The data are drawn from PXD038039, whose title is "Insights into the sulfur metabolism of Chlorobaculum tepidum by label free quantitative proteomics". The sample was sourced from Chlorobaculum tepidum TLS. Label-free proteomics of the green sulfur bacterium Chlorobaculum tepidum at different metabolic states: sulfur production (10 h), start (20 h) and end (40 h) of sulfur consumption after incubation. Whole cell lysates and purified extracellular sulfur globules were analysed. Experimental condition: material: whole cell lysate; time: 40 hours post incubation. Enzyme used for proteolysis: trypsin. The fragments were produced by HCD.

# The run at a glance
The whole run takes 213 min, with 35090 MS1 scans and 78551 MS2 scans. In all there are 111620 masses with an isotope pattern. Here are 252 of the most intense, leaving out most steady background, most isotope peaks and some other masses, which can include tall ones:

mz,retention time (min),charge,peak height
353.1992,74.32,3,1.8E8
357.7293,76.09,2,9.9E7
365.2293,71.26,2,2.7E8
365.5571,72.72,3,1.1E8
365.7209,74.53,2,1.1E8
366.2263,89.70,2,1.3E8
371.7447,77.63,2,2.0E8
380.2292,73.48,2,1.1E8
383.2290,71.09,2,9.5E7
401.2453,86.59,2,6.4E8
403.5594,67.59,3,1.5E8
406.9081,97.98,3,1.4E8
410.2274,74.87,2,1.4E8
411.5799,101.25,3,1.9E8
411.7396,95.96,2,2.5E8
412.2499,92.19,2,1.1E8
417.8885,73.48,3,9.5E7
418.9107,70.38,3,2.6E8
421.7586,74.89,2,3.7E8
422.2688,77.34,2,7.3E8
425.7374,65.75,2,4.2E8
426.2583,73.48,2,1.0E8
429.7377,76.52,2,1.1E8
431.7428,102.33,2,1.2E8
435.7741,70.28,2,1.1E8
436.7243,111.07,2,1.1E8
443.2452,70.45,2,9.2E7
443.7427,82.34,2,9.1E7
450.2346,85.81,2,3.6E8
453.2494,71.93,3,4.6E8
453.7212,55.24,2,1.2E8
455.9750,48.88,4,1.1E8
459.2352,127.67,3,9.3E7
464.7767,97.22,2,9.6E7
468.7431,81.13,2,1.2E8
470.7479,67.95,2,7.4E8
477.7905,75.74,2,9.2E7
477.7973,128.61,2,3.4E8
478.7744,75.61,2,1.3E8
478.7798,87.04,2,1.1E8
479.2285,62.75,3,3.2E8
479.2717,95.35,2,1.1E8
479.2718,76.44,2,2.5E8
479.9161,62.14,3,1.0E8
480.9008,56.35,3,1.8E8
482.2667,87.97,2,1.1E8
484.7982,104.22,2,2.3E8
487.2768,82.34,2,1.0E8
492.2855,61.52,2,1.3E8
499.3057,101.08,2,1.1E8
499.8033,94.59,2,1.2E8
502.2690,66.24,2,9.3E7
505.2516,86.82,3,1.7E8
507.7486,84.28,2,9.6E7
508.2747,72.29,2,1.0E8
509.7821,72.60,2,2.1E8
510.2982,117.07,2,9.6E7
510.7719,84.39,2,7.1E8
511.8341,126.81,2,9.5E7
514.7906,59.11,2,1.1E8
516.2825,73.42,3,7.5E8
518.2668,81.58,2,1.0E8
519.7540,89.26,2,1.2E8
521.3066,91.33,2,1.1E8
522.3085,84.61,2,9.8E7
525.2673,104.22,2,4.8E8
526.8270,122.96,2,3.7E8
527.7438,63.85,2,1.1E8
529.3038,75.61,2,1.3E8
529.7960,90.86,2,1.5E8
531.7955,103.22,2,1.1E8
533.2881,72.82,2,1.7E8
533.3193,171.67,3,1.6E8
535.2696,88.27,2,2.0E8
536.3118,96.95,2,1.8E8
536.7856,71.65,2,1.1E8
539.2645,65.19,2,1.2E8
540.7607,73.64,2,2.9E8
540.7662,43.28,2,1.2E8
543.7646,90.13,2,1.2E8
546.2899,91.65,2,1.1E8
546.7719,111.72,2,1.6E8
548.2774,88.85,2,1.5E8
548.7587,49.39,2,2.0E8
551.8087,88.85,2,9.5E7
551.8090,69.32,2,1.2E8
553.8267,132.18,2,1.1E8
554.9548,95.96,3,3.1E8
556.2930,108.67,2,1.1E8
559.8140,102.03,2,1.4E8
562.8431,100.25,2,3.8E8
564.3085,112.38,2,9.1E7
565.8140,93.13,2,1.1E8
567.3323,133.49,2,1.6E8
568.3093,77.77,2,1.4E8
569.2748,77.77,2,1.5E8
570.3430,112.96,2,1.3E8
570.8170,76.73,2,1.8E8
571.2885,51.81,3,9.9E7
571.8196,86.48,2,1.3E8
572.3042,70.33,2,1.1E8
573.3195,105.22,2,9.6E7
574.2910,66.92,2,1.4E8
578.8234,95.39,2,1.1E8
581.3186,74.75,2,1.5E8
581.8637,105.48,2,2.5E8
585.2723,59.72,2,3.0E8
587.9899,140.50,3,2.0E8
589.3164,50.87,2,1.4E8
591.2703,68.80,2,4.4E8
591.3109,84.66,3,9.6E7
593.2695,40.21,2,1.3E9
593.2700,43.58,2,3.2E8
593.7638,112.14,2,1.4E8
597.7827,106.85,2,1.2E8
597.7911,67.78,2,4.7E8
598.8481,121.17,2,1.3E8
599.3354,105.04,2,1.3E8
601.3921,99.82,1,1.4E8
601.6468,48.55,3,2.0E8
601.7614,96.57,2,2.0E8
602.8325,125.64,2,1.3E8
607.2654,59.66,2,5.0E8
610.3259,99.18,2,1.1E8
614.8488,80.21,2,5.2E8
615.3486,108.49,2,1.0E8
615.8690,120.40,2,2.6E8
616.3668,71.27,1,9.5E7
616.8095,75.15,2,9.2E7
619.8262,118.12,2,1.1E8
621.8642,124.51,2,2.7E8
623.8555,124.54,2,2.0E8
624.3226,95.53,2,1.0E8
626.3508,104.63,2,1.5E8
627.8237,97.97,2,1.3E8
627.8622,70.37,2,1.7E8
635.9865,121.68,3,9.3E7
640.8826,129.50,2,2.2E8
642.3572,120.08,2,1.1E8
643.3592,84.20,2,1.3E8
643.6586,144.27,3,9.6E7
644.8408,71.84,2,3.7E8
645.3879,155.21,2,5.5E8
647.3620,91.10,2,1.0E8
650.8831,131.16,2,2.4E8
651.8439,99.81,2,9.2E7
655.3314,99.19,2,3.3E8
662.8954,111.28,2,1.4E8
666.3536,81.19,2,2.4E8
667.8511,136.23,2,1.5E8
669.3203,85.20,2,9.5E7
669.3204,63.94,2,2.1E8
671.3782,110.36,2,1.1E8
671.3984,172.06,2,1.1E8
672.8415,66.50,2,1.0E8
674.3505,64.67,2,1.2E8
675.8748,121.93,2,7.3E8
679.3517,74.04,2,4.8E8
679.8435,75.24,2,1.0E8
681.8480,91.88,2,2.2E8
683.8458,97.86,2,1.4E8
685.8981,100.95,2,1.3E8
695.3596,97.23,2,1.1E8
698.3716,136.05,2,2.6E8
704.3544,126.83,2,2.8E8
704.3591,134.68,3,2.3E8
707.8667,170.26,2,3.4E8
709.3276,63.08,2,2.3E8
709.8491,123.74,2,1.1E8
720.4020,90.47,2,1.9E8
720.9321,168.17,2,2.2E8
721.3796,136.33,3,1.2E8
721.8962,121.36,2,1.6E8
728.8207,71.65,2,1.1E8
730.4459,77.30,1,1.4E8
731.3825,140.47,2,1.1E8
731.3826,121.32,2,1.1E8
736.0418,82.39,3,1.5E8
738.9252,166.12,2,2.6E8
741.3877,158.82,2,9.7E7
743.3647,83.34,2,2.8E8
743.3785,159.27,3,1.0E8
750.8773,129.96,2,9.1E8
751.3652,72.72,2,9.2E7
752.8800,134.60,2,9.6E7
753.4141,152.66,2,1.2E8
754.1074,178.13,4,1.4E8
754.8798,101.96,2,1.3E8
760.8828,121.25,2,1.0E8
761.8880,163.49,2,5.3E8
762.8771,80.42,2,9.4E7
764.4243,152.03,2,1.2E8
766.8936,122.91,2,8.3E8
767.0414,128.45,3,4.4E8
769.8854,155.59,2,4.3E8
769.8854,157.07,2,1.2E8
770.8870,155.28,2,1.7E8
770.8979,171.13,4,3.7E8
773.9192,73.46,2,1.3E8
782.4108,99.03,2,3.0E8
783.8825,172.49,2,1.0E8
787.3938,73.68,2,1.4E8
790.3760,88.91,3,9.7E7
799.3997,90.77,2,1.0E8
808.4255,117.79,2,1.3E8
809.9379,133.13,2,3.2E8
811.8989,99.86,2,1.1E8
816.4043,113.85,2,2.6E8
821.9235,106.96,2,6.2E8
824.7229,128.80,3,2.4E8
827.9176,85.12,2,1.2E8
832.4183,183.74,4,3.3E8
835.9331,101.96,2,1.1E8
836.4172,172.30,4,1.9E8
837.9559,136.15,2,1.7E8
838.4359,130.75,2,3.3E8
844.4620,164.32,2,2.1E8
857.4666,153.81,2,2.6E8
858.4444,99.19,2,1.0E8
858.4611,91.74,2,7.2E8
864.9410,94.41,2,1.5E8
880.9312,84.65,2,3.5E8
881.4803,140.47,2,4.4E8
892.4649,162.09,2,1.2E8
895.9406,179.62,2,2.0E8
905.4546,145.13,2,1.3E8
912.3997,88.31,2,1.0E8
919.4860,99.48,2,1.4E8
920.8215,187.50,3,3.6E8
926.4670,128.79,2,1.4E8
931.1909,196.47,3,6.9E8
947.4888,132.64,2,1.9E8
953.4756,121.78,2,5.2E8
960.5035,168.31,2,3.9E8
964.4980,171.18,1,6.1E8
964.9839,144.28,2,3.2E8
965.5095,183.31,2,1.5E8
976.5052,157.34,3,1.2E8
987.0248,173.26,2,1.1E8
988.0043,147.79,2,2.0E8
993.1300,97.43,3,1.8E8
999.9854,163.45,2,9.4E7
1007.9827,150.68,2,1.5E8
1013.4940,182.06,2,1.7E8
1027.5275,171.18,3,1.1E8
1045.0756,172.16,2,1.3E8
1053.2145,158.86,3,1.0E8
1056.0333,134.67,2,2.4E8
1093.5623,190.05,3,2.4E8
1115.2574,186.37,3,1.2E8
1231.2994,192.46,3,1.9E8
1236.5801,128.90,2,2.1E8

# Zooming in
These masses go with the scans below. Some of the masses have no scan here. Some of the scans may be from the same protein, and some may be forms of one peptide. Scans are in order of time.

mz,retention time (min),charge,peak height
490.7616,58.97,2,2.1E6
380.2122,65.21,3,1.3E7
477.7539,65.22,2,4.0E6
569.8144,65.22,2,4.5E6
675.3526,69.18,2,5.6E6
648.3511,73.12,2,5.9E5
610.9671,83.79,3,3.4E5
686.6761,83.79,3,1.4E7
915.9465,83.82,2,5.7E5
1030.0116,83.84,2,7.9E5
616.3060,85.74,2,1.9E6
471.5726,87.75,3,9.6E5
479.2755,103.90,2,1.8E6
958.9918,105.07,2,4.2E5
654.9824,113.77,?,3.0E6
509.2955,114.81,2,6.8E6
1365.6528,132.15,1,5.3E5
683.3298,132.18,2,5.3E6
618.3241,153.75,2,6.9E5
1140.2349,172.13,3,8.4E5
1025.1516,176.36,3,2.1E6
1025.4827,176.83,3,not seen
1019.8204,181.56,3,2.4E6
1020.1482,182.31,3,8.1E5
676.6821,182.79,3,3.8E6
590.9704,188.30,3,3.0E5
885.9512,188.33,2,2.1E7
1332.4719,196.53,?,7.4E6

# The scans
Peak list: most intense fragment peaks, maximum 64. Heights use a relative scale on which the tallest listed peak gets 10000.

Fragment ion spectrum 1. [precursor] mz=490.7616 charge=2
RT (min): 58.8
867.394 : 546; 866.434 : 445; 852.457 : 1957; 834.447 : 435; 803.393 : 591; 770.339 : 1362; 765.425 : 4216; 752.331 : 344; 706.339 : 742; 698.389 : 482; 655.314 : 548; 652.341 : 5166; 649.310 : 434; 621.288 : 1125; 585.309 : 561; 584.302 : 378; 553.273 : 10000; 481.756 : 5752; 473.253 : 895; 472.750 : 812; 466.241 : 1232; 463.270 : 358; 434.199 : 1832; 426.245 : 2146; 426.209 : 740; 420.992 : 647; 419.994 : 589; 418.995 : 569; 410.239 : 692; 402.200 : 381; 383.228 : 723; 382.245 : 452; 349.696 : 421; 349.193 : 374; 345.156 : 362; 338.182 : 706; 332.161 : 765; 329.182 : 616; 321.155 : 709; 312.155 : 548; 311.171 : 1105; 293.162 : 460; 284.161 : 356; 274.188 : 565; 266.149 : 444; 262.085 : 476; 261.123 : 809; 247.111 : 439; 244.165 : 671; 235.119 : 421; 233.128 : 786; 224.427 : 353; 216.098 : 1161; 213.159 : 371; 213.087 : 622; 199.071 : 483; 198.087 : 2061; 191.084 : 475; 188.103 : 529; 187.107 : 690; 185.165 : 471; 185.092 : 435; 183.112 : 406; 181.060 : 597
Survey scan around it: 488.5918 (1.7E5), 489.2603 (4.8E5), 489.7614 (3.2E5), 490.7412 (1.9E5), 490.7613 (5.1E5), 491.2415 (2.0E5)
Peaks accounted for: 338.182: y2 +YR | 466.241: y3 +Q | 553.273: y4 +S | 652.341: y5 +V | 765.425: y6 +L | 852.457: y7 +S | 216.098: b2 +QS | 329.182: b3 +L | 321.155: y2-NH3 | 834.447: y7-H2O | 198.087: b2-H2O | 199.071: b2-NH3 | 311.171: b3-H2O | 312.155: b3-NH3 | 410.239: b4-H2O | 188.103: a2 | 481.756: p-H2O++ | 185.165: internal LV-CO | 187.107: internal VS | 213.159: internal LV
Peptide: QSLVSQYR - 0.99

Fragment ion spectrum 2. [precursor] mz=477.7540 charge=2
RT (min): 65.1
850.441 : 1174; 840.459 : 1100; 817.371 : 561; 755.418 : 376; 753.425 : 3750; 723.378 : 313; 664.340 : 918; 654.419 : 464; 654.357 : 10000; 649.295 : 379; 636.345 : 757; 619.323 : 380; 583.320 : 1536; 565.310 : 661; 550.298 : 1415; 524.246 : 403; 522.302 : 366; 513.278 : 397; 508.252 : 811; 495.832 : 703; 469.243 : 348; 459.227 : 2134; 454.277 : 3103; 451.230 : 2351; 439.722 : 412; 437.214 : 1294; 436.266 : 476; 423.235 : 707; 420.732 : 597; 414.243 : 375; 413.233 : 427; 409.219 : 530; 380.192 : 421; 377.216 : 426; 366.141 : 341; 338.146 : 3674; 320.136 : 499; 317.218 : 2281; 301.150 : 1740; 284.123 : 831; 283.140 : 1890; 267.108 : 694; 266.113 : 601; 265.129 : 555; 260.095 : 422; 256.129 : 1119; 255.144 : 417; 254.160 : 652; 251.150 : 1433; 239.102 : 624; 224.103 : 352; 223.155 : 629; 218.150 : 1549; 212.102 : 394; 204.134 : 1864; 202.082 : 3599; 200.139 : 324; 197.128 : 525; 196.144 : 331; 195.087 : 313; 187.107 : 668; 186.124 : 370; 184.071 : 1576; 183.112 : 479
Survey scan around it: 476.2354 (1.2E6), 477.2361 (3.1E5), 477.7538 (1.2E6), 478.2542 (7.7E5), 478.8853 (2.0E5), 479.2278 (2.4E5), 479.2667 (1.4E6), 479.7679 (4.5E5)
Peaks accounted for: 204.134: y2 +GK | 317.218: y3 +L | 454.277: y4 +H | 583.320: y5 +E | 654.357: y6 +A | 753.425: y7 +V | 377.216: y7++ | 840.459: y8 +S | 420.732: y8++ | 202.082: b2 +NS | 301.150: b3 +V | 186.124: y2-H2O | 187.107: y2-NH3 | 436.266: y4-H2O | 565.310: y5-H2O | 636.345: y6-H2O | 184.071: b2-H2O | 283.140: b3-H2O | 284.123: b3-NH3 | 469.243: p-NH3++ | 223.155: internal HL-CO | 251.150: internal HL | 267.108: internal EH | 320.136: internal AEH-H2O | 338.146: internal AEH | 380.192: internal EHL | 437.214: internal VAEH | 451.230: internal AEHL
Peptide: NSVAEHLGK - 0.99

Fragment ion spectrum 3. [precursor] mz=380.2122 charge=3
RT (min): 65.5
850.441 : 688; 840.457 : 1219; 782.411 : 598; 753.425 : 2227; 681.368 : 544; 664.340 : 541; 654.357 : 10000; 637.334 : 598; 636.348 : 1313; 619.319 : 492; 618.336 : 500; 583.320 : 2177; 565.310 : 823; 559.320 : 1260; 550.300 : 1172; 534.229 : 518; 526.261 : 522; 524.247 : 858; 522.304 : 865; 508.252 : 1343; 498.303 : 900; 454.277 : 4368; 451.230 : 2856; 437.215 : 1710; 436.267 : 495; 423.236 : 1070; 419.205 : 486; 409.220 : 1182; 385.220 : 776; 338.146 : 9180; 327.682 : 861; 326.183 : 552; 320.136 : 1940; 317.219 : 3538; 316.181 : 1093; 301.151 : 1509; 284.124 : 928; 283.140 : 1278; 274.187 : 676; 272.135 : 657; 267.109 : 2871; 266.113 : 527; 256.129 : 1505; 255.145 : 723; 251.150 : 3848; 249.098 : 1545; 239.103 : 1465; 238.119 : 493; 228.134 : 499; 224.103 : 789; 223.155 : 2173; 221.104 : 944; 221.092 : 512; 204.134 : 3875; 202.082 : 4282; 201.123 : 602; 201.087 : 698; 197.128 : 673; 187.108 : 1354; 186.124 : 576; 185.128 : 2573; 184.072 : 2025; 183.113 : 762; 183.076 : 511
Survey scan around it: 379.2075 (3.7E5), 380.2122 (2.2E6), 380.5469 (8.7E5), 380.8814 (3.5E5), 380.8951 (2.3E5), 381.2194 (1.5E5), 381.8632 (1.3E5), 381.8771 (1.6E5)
Against scan 2, the neutral mass is about 184.12 Da heavier. The two peak together, so the shorter may have broken off the longer in the ion source. Recurring here: scan 2's y2, y3, y4, y5, y6, y7 and y8.
Peaks accounted for: 204.134: y2 +GK | 317.219: y3 +L | 454.277: y4 +H | 583.320: y5 +E | 654.357: y6 +A | 327.682: y6++ | 753.425: y7 +V | 840.457: y8 +S | 185.128: b2 +AI | 186.124: y2-H2O | 187.108: y2-NH3 | 436.267: y4-H2O | 565.310: y5-H2O | 636.348: y6-H2O | 637.334: y6-NH3 | 283.140: internal NSV-H2O | 301.151: internal NSV | 320.136: internal AEH-H2O | 338.146: internal AEH | 437.215: internal VAEH | 451.230: internal AEHL
Peptide: AINSVAEHLGK - 0.99

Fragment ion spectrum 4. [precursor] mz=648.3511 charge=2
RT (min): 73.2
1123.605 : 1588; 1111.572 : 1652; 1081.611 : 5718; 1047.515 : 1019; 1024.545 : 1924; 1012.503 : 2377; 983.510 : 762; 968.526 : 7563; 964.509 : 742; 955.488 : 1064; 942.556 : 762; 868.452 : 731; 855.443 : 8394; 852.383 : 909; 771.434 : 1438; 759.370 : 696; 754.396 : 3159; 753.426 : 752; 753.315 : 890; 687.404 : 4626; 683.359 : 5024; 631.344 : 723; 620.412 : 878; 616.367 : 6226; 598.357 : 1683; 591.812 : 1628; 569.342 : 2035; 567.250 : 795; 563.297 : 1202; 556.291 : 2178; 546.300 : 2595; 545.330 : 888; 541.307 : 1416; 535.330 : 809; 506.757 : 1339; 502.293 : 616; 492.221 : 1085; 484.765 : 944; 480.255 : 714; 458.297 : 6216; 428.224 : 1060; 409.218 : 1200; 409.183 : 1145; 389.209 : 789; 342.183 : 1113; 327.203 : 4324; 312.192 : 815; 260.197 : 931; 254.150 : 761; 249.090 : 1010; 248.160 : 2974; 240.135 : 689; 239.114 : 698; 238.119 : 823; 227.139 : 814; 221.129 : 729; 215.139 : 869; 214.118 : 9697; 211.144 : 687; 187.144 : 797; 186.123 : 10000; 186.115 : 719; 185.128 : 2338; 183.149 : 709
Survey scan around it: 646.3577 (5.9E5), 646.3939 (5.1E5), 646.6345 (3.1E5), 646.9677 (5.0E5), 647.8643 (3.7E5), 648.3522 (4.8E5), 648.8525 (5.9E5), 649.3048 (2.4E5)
Peaks accounted for: 260.197: y2 +LK | 545.330: y5 +GVE | 616.367: y6 +A | 753.426: y7 +H | 868.452: y8 +D | 955.488: y9 +S | 1012.503: y10 +G | 506.757: y10++ | 1111.572: y11 +V | 556.291: y11++ | 591.812: y12++ +A | 185.128: b2 +IA | 598.357: y6-H2O
Peptide: IAVGSDHAGVELK - 0.99
Probable co-eluting peptide: NVIITAHGNSLR, 2+, precursor 647.86. Ions: 214.118: b2 | 327.203: b3 | 546.300: y5 | 683.359: y6 | 754.396: y7 | 855.443: y8 | 968.526: y9 | 1081.611: y10

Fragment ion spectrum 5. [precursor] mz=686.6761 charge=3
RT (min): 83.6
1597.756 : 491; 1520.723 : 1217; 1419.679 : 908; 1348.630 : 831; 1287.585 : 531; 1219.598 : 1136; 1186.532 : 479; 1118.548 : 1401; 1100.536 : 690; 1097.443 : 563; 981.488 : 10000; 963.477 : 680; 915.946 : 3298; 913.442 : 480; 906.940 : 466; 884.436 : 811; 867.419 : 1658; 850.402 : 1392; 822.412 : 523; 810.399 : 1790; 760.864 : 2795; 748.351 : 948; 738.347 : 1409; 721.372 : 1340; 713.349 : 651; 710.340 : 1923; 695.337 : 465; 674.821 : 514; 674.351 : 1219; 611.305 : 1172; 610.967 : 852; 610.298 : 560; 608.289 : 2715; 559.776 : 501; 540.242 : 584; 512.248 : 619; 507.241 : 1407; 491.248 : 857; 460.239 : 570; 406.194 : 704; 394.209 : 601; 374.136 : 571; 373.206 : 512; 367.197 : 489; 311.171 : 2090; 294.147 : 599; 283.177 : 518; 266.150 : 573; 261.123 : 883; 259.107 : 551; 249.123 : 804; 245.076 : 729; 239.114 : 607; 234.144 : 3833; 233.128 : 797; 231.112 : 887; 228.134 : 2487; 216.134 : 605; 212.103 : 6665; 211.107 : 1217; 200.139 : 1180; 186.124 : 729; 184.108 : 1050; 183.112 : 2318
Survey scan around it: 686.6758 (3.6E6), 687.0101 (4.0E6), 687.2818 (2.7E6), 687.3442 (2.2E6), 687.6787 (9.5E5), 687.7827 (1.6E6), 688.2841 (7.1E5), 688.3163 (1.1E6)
Peaks accounted for: 234.144: y2 +SK | 406.194: y4 +GD | 507.241: y5 +T | 608.289: y6 +T | 721.372: y7 +I | 884.436: y8 +Y | 981.488: y9 +P | 491.248: y9++ | 1118.548: y10 +H | 559.776: y10++ | 1219.598: y11 +T | 610.298: y11++ | 1348.630: y12 +E | 674.821: y12++ | 1419.679: y13 +A | 710.340: y13++ | 1520.723: y14 +T | 760.864: y14++ | 810.399: y15++ +V | 867.419: y16++ +N | 915.946: y17++ +P | 610.967: y17+++ | 228.134: b2 +IN | 216.134: y2-H2O | 963.477: y9-H2O | 1100.536: y10-H2O | 906.940: y17-H2O++ | 211.107: b2-NH3 | 200.139: a2 | 184.108: internal NP-CO | 212.103: internal NP | 233.128: internal PY-CO | 239.114: internal TH | 261.123: internal PY | 311.171: internal PNV | 373.206: internal ITTG | 611.305: y17+++ isotope
Peptide: INPNVTAETHPYITTGDSK - 0.99

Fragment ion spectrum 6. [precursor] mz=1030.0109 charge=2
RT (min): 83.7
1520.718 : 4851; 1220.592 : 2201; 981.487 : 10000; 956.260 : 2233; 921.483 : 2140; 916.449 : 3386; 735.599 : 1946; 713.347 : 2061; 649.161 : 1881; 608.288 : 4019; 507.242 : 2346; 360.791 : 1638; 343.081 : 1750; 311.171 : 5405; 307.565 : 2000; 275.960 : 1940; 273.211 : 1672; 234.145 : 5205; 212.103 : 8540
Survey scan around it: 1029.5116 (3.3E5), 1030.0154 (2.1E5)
Peaks accounted for: 234.145: y2 +SK | 507.242: y5 +TGD | 608.288: y6 +T | 981.487: y9 +PYI | 1520.718: y14 | 212.103: internal NP | 311.171: internal PNV
Peptide: INPNVTAETHPYITTGDSK via the M+1 peak - 0.90

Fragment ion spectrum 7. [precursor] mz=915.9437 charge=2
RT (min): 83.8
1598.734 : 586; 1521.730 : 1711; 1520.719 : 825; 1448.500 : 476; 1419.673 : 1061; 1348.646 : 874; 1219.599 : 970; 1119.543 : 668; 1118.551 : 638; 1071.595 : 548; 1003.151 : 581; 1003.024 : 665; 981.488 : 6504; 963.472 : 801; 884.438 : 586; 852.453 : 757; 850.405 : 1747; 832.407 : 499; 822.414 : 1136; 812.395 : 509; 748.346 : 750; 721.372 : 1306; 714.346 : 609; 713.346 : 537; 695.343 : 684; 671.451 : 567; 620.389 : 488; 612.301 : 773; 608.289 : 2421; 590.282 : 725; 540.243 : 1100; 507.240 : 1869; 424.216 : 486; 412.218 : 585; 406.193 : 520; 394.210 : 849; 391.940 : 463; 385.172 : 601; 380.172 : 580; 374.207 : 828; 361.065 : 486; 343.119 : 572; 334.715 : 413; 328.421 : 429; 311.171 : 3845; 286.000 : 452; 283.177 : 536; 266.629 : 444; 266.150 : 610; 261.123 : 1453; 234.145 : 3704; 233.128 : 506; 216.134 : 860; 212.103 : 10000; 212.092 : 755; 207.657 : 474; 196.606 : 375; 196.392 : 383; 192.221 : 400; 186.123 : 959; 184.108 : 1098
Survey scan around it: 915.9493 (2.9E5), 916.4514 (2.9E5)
Relative to scan 5, the neutral mass is about 227.13 Da lighter. The two peak together, so the shorter may have broken off the longer in the ion source. Shared peaks include scan 5's y7, y8, y9, y10, y11, y12, y13 and y14.
Peaks accounted for: 234.145: y2 +SK | 406.193: y4 +GD | 507.240: y5 +T | 608.289: y6 +T | 721.372: y7 +I | 884.438: y8 +Y | 981.488: y9 +P | 1118.551: y10 +H | 1219.599: y11 +T | 1348.646: y12 +E | 1419.673: y13 +A | 1520.719: y14 +T | 212.103: b2 +PN | 311.171: b3 +V | 412.218: b4 +T | 612.301: b6 +AE | 713.346: b7 +T | 850.405: b8 +H | 216.134: y2-H2O | 590.282: y6-H2O | 963.472: y9-H2O | 394.210: b4-H2O | 184.108: a2 | 283.177: a3 | 822.414: a8 | 233.128: internal PY-CO | 261.123: internal PY | 374.207: internal PYI
Peptide: PNVTAETHPYITTGDSK - 0.99

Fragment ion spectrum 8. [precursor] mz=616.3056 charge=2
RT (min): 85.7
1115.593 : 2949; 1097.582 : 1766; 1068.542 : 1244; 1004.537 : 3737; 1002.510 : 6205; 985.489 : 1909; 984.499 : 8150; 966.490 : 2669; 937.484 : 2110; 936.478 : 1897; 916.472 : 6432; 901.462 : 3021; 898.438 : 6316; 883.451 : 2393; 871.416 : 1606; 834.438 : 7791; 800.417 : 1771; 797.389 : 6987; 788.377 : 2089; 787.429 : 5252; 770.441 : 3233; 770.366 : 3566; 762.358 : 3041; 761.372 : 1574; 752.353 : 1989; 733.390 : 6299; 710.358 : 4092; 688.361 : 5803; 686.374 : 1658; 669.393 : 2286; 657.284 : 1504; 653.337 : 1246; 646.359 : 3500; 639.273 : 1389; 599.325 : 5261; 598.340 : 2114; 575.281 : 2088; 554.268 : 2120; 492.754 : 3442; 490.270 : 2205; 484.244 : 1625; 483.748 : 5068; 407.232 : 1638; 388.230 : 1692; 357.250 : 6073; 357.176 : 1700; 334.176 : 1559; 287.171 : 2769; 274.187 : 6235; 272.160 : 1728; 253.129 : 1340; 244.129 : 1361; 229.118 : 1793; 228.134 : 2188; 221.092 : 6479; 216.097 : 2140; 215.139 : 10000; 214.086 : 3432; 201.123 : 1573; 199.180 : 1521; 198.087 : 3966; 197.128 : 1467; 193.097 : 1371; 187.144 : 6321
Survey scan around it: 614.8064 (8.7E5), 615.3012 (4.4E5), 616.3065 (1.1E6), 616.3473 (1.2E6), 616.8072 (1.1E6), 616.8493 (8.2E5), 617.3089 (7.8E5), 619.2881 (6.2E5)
Peaks accounted for: 407.232: y3 +M[Oxidation]IK | 554.268: y4 +M[Oxidation] | 653.337: y5 +V | 710.358: y6 +G | 797.389: y7 +S | 898.438: y8 +T | 1068.542: y10 +GL | 221.092: b2 +YG | 334.176: b3 +L | 490.270: y4-CH4SO | 646.359: y6-CH4SO | 733.390: y7-CH4SO | 834.438: y8-CH4SO | 193.097: a2
Peptide: YGLTSGVM[Oxidation]M[Oxidation]IK - 0.99
Probable co-eluting peptide: ASGVEVIEGDVR, 2+, precursor 615.82. Ions: 216.097: b3 | 274.187: y2 | 575.281: y5 | 688.361: y6 | 787.429: y7 | 916.472: y8

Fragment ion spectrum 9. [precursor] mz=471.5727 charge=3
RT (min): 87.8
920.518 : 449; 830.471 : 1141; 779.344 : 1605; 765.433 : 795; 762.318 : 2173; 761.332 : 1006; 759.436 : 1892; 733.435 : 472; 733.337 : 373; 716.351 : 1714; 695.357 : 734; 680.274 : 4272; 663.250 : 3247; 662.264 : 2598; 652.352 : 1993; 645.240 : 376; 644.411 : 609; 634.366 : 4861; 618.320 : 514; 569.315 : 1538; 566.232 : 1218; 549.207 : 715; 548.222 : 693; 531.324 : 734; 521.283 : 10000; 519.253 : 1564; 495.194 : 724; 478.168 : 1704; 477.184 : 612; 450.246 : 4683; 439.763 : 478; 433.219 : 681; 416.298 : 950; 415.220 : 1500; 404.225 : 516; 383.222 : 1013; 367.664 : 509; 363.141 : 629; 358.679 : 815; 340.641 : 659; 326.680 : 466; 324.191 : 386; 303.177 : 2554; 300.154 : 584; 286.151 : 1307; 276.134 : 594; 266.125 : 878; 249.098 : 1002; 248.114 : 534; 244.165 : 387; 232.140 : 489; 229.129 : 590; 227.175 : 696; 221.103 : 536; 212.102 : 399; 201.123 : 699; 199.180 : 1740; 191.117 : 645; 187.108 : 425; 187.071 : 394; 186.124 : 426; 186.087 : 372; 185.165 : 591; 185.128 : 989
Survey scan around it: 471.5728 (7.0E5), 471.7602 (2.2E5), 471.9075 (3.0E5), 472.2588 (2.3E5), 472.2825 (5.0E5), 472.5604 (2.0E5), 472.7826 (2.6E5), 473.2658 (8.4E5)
Peaks accounted for: 303.177: y3 +GAR | 450.246: y4 +F | 521.283: y5 +A | 634.366: y6 +L | 733.435: y7 +V | 266.125: b2 +QH | 495.194: b4 +ND | 566.232: b5 +A | 680.274: b6 +N | 340.641: b6++ | 779.344: b7 +V | 229.129: y2-NH3 | 286.151: y3-NH3 | 433.219: y4-NH3 | 248.114: b2-H2O | 249.098: b2-NH3 | 363.141: b3-NH3 | 477.184: b4-H2O | 478.168: b4-NH3 | 548.222: b5-H2O | 549.207: b5-NH3 | 662.264: b6-H2O | 663.250: b6-NH3 | 761.332: b7-H2O | 762.318: b7-NH3 | 185.128: internal LA | 186.087: internal AN | 187.071: internal DA | 276.134: internal AFG
Peptide: QHNDANVLAFGAR - 0.99

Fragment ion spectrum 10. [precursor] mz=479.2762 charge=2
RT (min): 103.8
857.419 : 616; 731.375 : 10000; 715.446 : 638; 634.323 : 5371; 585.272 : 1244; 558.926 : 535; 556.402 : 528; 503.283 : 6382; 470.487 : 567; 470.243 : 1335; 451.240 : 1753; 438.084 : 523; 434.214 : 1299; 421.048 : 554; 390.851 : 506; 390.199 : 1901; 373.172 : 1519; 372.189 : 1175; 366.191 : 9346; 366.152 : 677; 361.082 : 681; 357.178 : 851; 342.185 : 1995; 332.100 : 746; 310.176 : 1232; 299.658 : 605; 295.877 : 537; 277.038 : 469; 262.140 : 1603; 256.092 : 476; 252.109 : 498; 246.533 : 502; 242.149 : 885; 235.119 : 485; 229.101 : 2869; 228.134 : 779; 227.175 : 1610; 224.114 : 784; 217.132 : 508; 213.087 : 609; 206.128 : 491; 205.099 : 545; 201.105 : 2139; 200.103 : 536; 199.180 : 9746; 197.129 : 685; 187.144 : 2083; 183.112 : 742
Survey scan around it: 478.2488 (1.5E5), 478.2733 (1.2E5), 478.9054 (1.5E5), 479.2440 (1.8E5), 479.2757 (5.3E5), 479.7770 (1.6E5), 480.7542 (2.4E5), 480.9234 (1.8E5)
Peaks accounted for: 262.140: y2 +DK | 390.199: y3 +Q | 503.283: y4 +L | 634.323: y5 +M | 731.375: y6 +P | 366.191: y6++ | 227.175: b2 +LI | 372.189: y3-H2O | 373.172: y3-NH3 | 199.180: a2 | 201.105: internal PM-CO | 229.101: internal PM | 242.149: internal LQ | 342.185: internal IPM | 357.178: internal LQD | 470.243: internal PMLQ | 585.272: internal PMLQD
Peptide: LIPMLQDK - 0.99

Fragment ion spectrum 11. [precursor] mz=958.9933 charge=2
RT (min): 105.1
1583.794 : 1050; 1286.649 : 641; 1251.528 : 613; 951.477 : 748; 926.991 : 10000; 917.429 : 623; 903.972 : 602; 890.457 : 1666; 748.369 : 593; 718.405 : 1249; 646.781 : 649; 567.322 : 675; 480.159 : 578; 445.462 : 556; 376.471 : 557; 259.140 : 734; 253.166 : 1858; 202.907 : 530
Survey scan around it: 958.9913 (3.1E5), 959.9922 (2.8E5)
Peaks accounted for: 718.405: y6 | 890.457: y8 +GD | 567.322: b5 | 259.140: y2-NH3 | 1583.794: y15-CH4SO | 253.166: b2-NH3 | 926.991: p-CH4SO++
Peptide: LRPAEVM[Oxidation]VDGDEVTLTR - 0.60

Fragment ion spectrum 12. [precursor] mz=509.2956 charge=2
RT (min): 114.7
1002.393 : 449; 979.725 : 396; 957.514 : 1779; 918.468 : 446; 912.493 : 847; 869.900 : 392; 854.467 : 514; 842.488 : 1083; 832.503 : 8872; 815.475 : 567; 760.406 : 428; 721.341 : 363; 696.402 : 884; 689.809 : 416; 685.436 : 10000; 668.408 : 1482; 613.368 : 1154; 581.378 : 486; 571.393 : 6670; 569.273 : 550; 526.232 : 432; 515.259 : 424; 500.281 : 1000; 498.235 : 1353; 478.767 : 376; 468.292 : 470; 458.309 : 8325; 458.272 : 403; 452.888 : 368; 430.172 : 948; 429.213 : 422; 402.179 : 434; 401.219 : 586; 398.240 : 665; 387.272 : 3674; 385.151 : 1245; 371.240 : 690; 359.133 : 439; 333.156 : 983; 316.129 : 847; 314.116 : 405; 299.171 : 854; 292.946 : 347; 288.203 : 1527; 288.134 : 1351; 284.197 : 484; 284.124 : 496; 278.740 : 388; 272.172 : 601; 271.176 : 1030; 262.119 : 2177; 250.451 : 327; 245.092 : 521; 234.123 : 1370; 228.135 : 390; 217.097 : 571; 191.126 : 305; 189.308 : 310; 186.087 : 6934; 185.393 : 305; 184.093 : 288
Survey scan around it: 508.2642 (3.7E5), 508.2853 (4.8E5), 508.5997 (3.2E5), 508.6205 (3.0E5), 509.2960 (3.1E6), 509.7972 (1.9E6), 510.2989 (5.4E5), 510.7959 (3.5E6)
Peaks accounted for: 288.203: y2 +IR | 387.272: y3 +V | 458.309: y4 +A | 571.393: y5 +L | 685.436: y6 +N | 832.503: y7 +F | 186.087: b2 +AN | 333.156: b3 +F | 271.176: y2-NH3 | 668.408: y6-NH3 | 815.475: y7-NH3 | 316.129: b3-NH3 | 430.172: b4-NH3 | 228.135: internal NL | 234.123: internal NF-CO | 262.119: internal NF | 284.197: internal LAV | 299.171: internal NLA | 398.240: internal NLAV
Peptide: ANFNLAVIR - 0.99

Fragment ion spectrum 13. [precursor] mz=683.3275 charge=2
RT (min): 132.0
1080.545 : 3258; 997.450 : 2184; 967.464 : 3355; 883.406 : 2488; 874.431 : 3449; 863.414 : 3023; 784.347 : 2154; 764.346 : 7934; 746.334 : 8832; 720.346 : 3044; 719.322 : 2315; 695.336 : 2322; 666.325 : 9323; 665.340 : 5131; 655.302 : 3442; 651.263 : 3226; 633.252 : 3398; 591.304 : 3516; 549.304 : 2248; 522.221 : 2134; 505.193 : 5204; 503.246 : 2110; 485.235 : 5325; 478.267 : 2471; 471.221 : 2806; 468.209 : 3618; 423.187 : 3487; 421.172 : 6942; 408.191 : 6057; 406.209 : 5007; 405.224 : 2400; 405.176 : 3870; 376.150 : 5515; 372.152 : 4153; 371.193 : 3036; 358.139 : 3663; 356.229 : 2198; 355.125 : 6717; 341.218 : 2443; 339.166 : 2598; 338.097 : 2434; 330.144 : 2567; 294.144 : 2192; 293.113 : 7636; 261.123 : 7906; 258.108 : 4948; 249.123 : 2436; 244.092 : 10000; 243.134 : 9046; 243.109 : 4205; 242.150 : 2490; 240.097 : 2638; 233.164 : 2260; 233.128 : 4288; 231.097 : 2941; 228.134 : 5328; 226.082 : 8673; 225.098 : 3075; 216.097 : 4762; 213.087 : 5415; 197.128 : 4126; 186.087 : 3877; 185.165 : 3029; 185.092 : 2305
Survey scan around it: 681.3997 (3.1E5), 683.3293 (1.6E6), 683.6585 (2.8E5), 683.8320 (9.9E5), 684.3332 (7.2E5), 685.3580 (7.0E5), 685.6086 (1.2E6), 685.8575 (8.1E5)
Peaks accounted for: 503.246: y4 | 231.097: b2 +ET | 651.263: b5 +YEQ | 764.346: b6 +L | 863.414: b7 +V | 243.134: y2-H2O | 485.235: y4-H2O | 213.087: b2-H2O | 376.150: b3-H2O | 505.193: b4-H2O | 633.252: b5-H2O | 746.334: b6-H2O | 341.218: internal QLV | 371.193: internal EQL | 372.152: internal QNE | 421.172: internal YEQ | 471.221: internal VQNE | 522.221: internal TYEQ
Peptide: ETYEQLVQNEL - 0.90
Probable co-eluting peptide: KQVPYEELNYEWFM[Oxidation]R, 3+, precursor 683.32. Ions: 356.229: b3 | 655.302: y4 | 784.347: y5 | 874.431: b7

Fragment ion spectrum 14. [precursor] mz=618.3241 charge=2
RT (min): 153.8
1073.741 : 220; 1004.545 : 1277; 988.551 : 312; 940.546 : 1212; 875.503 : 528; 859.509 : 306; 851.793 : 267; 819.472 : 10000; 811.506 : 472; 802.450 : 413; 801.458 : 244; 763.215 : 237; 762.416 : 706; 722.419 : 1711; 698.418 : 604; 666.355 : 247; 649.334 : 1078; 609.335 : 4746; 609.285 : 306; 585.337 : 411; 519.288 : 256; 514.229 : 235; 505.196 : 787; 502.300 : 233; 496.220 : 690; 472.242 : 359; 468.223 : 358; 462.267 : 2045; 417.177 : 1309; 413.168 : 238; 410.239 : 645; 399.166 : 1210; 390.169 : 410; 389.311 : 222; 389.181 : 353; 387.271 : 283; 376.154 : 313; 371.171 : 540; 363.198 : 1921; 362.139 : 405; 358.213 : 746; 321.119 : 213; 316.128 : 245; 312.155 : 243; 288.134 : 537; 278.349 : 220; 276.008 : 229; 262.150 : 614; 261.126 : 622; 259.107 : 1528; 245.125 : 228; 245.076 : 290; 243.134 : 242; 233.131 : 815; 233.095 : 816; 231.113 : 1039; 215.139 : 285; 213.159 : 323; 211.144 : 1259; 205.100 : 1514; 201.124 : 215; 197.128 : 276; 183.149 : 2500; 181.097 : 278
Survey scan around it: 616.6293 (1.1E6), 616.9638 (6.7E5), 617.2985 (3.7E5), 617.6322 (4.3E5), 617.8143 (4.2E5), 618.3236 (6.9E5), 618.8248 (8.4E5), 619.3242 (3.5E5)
Peaks accounted for: 262.150: y2 +SR | 363.198: y3 +T | 462.267: y4 +V | 609.335: y5 +F | 722.419: y6 +L | 819.472: y7 +P | 410.239: y7++ | 259.107: b2 +[Gln->pyro-Glu]-QF | 316.128: b3 +G | 417.177: b4 +T | 514.229: b5 +P | 245.125: y2-NH3 | 801.458: y7-H2O | 802.450: y7-NH3 | 399.166: b4-H2O | 496.220: b5-H2O | 231.113: a2 | 288.134: a3 | 389.181: a4 | 183.149: internal PL-CO | 201.124: internal VT | 211.144: internal PL | 358.213: internal PLF
Peptide: [Gln->pyro-Glu]-QFGTPLFVTSR - 0.99

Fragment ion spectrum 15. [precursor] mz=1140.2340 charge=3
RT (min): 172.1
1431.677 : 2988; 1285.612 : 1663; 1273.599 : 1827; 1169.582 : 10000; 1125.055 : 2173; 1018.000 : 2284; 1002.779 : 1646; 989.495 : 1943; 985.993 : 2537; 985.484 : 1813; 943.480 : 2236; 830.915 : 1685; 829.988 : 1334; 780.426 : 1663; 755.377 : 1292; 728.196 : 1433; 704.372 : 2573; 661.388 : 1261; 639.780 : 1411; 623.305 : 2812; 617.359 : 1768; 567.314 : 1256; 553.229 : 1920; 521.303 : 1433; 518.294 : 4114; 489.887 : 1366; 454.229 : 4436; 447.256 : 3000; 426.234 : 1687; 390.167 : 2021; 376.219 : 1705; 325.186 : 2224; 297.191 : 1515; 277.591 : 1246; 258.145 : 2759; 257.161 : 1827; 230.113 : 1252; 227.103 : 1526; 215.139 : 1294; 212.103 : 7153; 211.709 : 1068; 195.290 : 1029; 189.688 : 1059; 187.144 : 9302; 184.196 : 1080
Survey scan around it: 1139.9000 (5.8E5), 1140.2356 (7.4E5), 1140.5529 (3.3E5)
Peaks accounted for: 376.219: y3 +TQK | 447.256: y4 +A | 518.294: y5 +A | 617.359: y6 +V | 780.426: y7 +Y | 943.480: y8 +Y | 1169.582: y10 +PE | 1431.677: y12 +FD | 215.139: b2 +TL | 426.234: b4 +PN | 257.161: y2-H2O | 258.145: y2-NH3 | 521.303: b5-H2O | 187.144: a2 | 212.103: internal PN | 227.103: internal PE | 230.113: internal TQ | 325.186: internal LPN | 390.167: internal PEY | 454.229: internal PNLE | 553.229: internal PEYY | 567.314: internal PNLEL | 704.372: internal PNLELH
Peptide: TLPNLELHGLDM[Oxidation]HIGSQIFDPEYYVAATQK via the M+2 peak - 0.85

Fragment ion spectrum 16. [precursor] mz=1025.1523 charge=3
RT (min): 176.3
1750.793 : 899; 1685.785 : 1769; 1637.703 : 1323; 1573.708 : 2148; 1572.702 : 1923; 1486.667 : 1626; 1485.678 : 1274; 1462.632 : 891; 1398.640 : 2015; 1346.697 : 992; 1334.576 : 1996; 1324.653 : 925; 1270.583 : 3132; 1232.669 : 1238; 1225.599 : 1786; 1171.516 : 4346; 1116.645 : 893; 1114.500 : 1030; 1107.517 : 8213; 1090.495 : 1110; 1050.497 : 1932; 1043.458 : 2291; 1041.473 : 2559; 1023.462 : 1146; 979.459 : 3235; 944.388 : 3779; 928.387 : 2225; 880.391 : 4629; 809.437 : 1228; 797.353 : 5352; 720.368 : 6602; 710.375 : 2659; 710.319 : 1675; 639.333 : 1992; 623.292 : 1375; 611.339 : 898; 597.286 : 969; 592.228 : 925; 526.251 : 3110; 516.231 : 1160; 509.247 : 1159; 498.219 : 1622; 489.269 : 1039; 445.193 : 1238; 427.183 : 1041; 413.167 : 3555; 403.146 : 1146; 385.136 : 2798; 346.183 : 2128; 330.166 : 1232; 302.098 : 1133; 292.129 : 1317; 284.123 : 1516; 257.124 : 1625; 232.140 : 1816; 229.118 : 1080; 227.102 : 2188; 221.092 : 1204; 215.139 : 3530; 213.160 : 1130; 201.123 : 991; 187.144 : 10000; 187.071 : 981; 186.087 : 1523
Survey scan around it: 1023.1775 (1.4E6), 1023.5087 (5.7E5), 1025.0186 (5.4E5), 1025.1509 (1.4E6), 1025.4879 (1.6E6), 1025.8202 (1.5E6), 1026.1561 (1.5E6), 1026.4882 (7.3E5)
Peaks accounted for: 232.140: y2 +GR | 346.183: y3 +N | 509.247: y4 +Y | 623.292: y5 +N | 710.319: y6 +S | 797.353: y7 +S | 944.388: y8 +M[Oxidation] | 1043.458: y9 +V | 1114.500: y10 +A | 1171.516: y11 +G | 1334.576: y12 +Y | 1462.632: y14 +GA | 215.139: b2 +TI | 330.166: b3 +D | 445.193: b4 +D | 516.231: b5 +A | 928.387: b9 | 1041.473: b10 +L | 1225.599: b12 +LA | 1324.653: b13 +V | 880.391: y8-CH4SO | 979.459: y9-CH4SO | 1050.497: y10-CH4SO | 1107.517: y11-CH4SO | 1270.583: y12-CH4SO | 1398.640: y14-CH4SO | 1485.678: y15-CH4SO | 1572.702: y16-CH4SO | 1685.785: y17-CH4SO | 427.183: b4-H2O | 498.219: b5-H2O | 1023.462: b10-H2O | 187.144: a2 | 187.071: internal DA | 201.123: internal LS | 213.160: internal VL | 221.092: internal YG | 227.102: internal PE | 229.118: internal ID | 284.123: internal DAP | 292.129: internal GAY | 302.098: internal DDA | 413.167: internal DAPE | 526.251: internal PEGEL | 639.333: internal PEGELL | 1573.708: y16-CH4SO isotope
Peptide: TIDDAPEGELLAVLSSGAYGAVM[Oxidation]SSNYNGR - 0.99

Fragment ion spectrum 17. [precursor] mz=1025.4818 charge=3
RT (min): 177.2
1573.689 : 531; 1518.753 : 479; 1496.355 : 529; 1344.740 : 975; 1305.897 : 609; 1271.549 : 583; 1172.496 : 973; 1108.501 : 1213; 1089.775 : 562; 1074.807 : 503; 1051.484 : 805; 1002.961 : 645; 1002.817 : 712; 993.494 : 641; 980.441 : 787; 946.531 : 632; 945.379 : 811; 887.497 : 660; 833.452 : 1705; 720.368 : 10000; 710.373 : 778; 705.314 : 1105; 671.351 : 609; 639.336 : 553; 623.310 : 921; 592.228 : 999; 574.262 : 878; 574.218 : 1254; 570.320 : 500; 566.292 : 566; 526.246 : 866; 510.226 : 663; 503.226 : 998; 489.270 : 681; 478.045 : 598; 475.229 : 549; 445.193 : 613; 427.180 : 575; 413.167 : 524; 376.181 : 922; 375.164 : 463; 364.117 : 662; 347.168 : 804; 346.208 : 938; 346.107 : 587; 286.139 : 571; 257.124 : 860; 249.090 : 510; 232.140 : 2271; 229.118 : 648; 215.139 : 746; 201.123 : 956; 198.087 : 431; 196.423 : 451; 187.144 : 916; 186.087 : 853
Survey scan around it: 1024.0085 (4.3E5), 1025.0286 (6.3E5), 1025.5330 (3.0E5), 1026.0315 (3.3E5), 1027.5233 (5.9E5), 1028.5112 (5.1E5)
Relative to scan 16, the neutral mass is about 0.99 Da heavier. The peaks in common include scan 16's b2, b4 and y2. Moved by the same mass: scan 16's y3 to 347.168, y4 to 510.226, y8 to 945.379, y11 to 1172.496.
Peaks accounted for: 232.140: y2 +GR | 347.168: y3 +N[Deamidated] | 510.226: y4 +Y | 945.379: y8 | 1172.496: y11 +GAV | 215.139: b2 +TI | 445.193: b4 +DD | 980.441: y9-CH4SO | 1051.484: y10-CH4SO | 1108.501: y11-CH4SO | 1573.689: y16-CH4SO | 427.180: b4-H2O | 187.144: a2
Peptide: TIDDAPEGELLAVLSSGAYGAVM[Oxidation]SSNYN[Deamidated]GR - 0.60

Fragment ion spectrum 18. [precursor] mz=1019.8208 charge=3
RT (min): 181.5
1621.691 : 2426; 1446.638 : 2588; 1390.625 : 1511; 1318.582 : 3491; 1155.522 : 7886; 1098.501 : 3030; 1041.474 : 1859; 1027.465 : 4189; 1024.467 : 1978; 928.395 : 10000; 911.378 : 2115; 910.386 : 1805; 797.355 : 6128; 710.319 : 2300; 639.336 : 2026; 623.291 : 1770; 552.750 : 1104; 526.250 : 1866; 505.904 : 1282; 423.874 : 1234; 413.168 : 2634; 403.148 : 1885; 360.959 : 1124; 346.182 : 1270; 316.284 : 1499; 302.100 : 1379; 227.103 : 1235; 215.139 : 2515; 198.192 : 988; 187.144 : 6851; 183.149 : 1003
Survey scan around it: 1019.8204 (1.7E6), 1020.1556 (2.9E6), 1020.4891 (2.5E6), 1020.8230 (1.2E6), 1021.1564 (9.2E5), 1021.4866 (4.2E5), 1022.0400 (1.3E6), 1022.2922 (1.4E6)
Against scan 16, this peptide measures about 15.99 Da lighter. The peaks in common include scan 16's b2, b9, b10, y3, y5, y6 and y7. Shifted by that mass: that scan's y9 to 1027.465, y10 to 1098.501, y11 to 1155.522, y12 to 1318.582, y14 to 1446.638.
Peaks accounted for: 346.182: y3 +NGR | 623.291: y5 +NY | 710.319: y6 +S | 797.355: y7 +S | 1027.465: y9 +VM | 1098.501: y10 +A | 1155.522: y11 +G | 1318.582: y12 +Y | 1446.638: y14 +GA | 215.139: b2 +TI | 928.395: b9 | 1041.474: b10 +L | 911.378: y8-NH3 | 910.386: b9-H2O | 187.144: a2 | 227.103: internal PE | 302.100: internal DDA | 413.168: internal DAPE | 526.250: internal PEGEL | 639.336: internal PEGELL
Peptide: TIDDAPEGELLAVLSSGAYGAVMSSNYNGR - 0.90

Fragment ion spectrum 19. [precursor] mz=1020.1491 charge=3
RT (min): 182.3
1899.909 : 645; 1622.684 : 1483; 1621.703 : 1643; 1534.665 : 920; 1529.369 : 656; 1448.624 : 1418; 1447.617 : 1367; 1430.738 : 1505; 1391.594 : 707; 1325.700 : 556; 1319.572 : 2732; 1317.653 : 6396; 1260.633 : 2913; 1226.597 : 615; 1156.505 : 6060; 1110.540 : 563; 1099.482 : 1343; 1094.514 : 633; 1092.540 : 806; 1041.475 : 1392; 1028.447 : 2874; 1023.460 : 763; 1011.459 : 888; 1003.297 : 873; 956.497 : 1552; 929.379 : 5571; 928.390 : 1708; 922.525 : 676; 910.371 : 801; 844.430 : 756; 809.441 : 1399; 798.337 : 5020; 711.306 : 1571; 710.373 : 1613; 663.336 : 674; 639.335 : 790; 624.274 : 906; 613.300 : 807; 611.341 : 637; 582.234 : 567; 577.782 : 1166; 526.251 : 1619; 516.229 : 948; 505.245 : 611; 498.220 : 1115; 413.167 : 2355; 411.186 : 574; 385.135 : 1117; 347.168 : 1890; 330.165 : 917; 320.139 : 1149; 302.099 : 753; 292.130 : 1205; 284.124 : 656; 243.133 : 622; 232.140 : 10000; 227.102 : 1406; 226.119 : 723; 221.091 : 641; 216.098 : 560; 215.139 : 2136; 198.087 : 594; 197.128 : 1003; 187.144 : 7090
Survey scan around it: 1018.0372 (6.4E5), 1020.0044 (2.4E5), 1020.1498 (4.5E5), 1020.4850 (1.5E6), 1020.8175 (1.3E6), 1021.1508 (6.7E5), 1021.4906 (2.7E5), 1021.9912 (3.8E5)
Against scan 18, the neutral mass is about 0.98 Da heavier. Recurring here: scan 18's b2, b9 and b10. Moved by the same mass: scan 18's y3 to 347.168, y5 to 624.274, y6 to 711.306, y7 to 798.337, y9 to 1028.447.
Peaks accounted for: 232.140: y2 +GR | 347.168: y3 +N[Deamidated] | 624.274: y5 +NY | 711.306: y6 +S | 798.337: y7 +S | 929.379: y8 +M | 1028.447: y9 +V | 1099.482: y10 +A | 1156.505: y11 +G | 1319.572: y12 +Y | 1447.617: y14 +GA | 1534.665: y15 +S | 1621.703: y16 +S | 215.139: b2 +TI | 330.165: b3 +D | 516.229: b5 +DA | 928.390: b9 | 1041.475: b10 +L | 197.128: b2-H2O | 498.220: b5-H2O | 910.371: b9-H2O | 1023.460: b10-H2O | 187.144: a2 | 198.087: internal SGA-H2O | 216.098: internal SGA | 221.091: internal YG | 227.102: internal PE | 243.133: internal EL | 284.124: internal DAP | 292.130: internal GAY | 302.099: internal DDA | 413.167: internal DAPE | 526.251: internal PEGEL | 639.335: internal PEGELL | 1448.624: y14 isotope
Peptide: TIDDAPEGELLAVLSSGAYGAVMSSNYN[Deamidated]GR - 0.99

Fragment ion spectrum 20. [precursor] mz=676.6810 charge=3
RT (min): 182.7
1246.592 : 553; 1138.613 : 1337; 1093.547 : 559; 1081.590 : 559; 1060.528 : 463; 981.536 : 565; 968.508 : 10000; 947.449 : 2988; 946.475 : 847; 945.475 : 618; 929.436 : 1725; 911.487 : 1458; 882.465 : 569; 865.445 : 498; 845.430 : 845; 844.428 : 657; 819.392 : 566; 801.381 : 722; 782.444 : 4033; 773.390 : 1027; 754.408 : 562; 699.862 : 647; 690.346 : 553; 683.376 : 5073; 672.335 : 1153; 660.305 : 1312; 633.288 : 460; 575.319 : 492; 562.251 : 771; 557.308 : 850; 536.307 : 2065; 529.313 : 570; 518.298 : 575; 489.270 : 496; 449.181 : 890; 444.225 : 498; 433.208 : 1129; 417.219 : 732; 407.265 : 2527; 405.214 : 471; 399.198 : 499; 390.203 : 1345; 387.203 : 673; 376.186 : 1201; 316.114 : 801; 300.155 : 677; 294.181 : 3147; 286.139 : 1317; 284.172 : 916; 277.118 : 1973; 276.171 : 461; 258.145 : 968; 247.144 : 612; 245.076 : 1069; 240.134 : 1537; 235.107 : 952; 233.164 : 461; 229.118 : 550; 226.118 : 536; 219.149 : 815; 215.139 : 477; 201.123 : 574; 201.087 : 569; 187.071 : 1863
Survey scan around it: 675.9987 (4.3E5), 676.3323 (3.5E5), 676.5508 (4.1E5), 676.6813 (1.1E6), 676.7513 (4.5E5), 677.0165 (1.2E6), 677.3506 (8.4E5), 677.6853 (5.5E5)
Peaks accounted for: 294.181: y2 +FK | 407.265: y3 +L | 536.307: y4 +E | 683.376: y5 +F | 782.444: y6 +V | 911.487: y7 +E | 968.508: y8 +G | 1081.590: y9 +L | 1138.613: y10 +G | 258.145: b2 +EK | 405.214: b3 +F | 575.319: b5 +GI | 690.346: b6 +D | 819.392: b7 +E | 947.449: b9 +AG | 1060.528: b10 +L | 1246.592: b12 +GE | 276.171: y2-H2O | 518.298: y4-H2O | 240.134: b2-H2O | 387.203: b3-H2O | 444.225: b4-H2O | 557.308: b5-H2O | 672.335: b6-H2O | 801.381: b7-H2O | 929.436: b9-H2O | 187.071: internal GE | 201.087: internal EA | 201.123: internal ID-CO | 219.149: internal VF-CO | 229.118: internal ID | 245.076: internal DE | 247.144: internal VF | 277.118: internal FE | 286.139: internal GID | 300.155: internal LGE | 316.114: internal DEA | 376.186: internal EVF | 390.203: internal FEL | 433.208: internal FGID | 489.270: internal VFEL
Peptide: EKFGIDEAGLGEVFELFK - 0.99

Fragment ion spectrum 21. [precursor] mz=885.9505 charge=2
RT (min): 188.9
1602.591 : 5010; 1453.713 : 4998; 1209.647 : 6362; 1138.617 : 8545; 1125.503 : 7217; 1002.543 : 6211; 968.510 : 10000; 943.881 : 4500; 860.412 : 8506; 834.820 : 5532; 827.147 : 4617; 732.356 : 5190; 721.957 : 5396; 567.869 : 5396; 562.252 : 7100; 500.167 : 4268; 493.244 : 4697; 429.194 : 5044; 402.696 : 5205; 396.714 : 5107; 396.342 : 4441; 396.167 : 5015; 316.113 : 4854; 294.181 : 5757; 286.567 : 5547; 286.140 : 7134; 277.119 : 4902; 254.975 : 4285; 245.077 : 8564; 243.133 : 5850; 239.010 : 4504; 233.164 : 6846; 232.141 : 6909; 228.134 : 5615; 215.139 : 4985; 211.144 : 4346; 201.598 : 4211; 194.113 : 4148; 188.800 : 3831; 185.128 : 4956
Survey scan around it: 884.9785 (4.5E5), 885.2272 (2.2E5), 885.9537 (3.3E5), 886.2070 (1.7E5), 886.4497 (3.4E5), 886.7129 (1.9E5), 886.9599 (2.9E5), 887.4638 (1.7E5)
Relative to scan 20, this peptide measures about 257.13 Da lighter. Shared peaks include that scan's y2, y8 and y10. Shifted by that mass: that scan's b7 to 562.252 (b5 here).
Peaks accounted for: 294.181: y2 +FK | 968.510: y8 | 1138.617: y10 +GL | 1209.647: y11 +A | 1453.713: y13 +DE | 562.252: b5 | 860.412: b9 | 228.134: internal GLG | 286.140: internal GID | 316.113: internal DEA
Peptide: FGIDEAGLGEVFELFK - 0.90

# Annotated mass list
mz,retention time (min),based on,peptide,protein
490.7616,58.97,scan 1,QSLVSQYR,lysA
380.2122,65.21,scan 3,AINSVAEHLGK,lysA
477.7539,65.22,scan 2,NSVAEHLGK,lysA
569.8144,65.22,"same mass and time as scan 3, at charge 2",AINSVAEHLGK,lysA
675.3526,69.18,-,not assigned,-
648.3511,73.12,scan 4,IAVGSDHAGVELK,rpiB
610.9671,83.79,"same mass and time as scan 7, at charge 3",PNVTAETHPYITTGDSK,lysA
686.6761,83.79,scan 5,INPNVTAETHPYITTGDSK,lysA
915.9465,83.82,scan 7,PNVTAETHPYITTGDSK,lysA
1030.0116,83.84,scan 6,INPNVTAETHPYITTGDSK via the M+1 peak,lysA
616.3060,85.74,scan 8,YGLTSGVM[Oxidation]M[Oxidation]IK,lysA
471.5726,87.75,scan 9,QHNDANVLAFGAR,rpiB
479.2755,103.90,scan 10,LIPMLQDK,lysA
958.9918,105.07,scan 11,LRPAEVM[Oxidation]VDGDEVTLTR (uncertain),"lysA, if the peptide is right"
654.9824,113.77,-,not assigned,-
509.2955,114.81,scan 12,ANFNLAVIR,lysA
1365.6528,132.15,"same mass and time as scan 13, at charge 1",ETYEQLVQNEL,lysA
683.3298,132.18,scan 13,ETYEQLVQNEL,lysA
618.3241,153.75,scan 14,[Gln->pyro-Glu]-QFGTPLFVTSR,lysA
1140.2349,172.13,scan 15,TLPNLELHGLDM[Oxidation]HIGSQIFDPEYYVAATQK via the M+2 peak,lysA
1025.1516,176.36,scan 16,TIDDAPEGELLAVLSSGAYGAVM[Oxidation]SSNYNGR,lysA
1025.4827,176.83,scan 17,TIDDAPEGELLAVLSSGAYGAVM[Oxidation]SSNYN[Deamidated]GR (uncertain),"lysA, if the peptide is right"
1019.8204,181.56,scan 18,TIDDAPEGELLAVLSSGAYGAVMSSNYNGR,lysA
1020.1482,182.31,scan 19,TIDDAPEGELLAVLSSGAYGAVMSSNYN[Deamidated]GR,lysA
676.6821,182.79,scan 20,EKFGIDEAGLGEVFELFK,lysA
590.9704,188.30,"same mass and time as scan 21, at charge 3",FGIDEAGLGEVFELFK,lysA
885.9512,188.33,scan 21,FGIDEAGLGEVFELFK,lysA
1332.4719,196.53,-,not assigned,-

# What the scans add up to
- Scans 1, 2, 3, 5, 6, 7, 8, 10, 12, 13, 14, 15, 16, 18, 19, 20 and 21: 14 peptides of Diaminopimelate decarboxylase (lysA, Q8KCP2). These scans cover residues 27-45, 64-72, 116-126, 135-145, 153-219, 263-270, 357-386 and 406-416 of its 416 residues. Scans 11 and 17 may belong here too.
- Scans 4 and 9: 2 peptides of Ribose-5-phosphate isomerase (rpiB, Q8KDK0). These scans cover residues 3-15 and 97-109 of its 144 residues.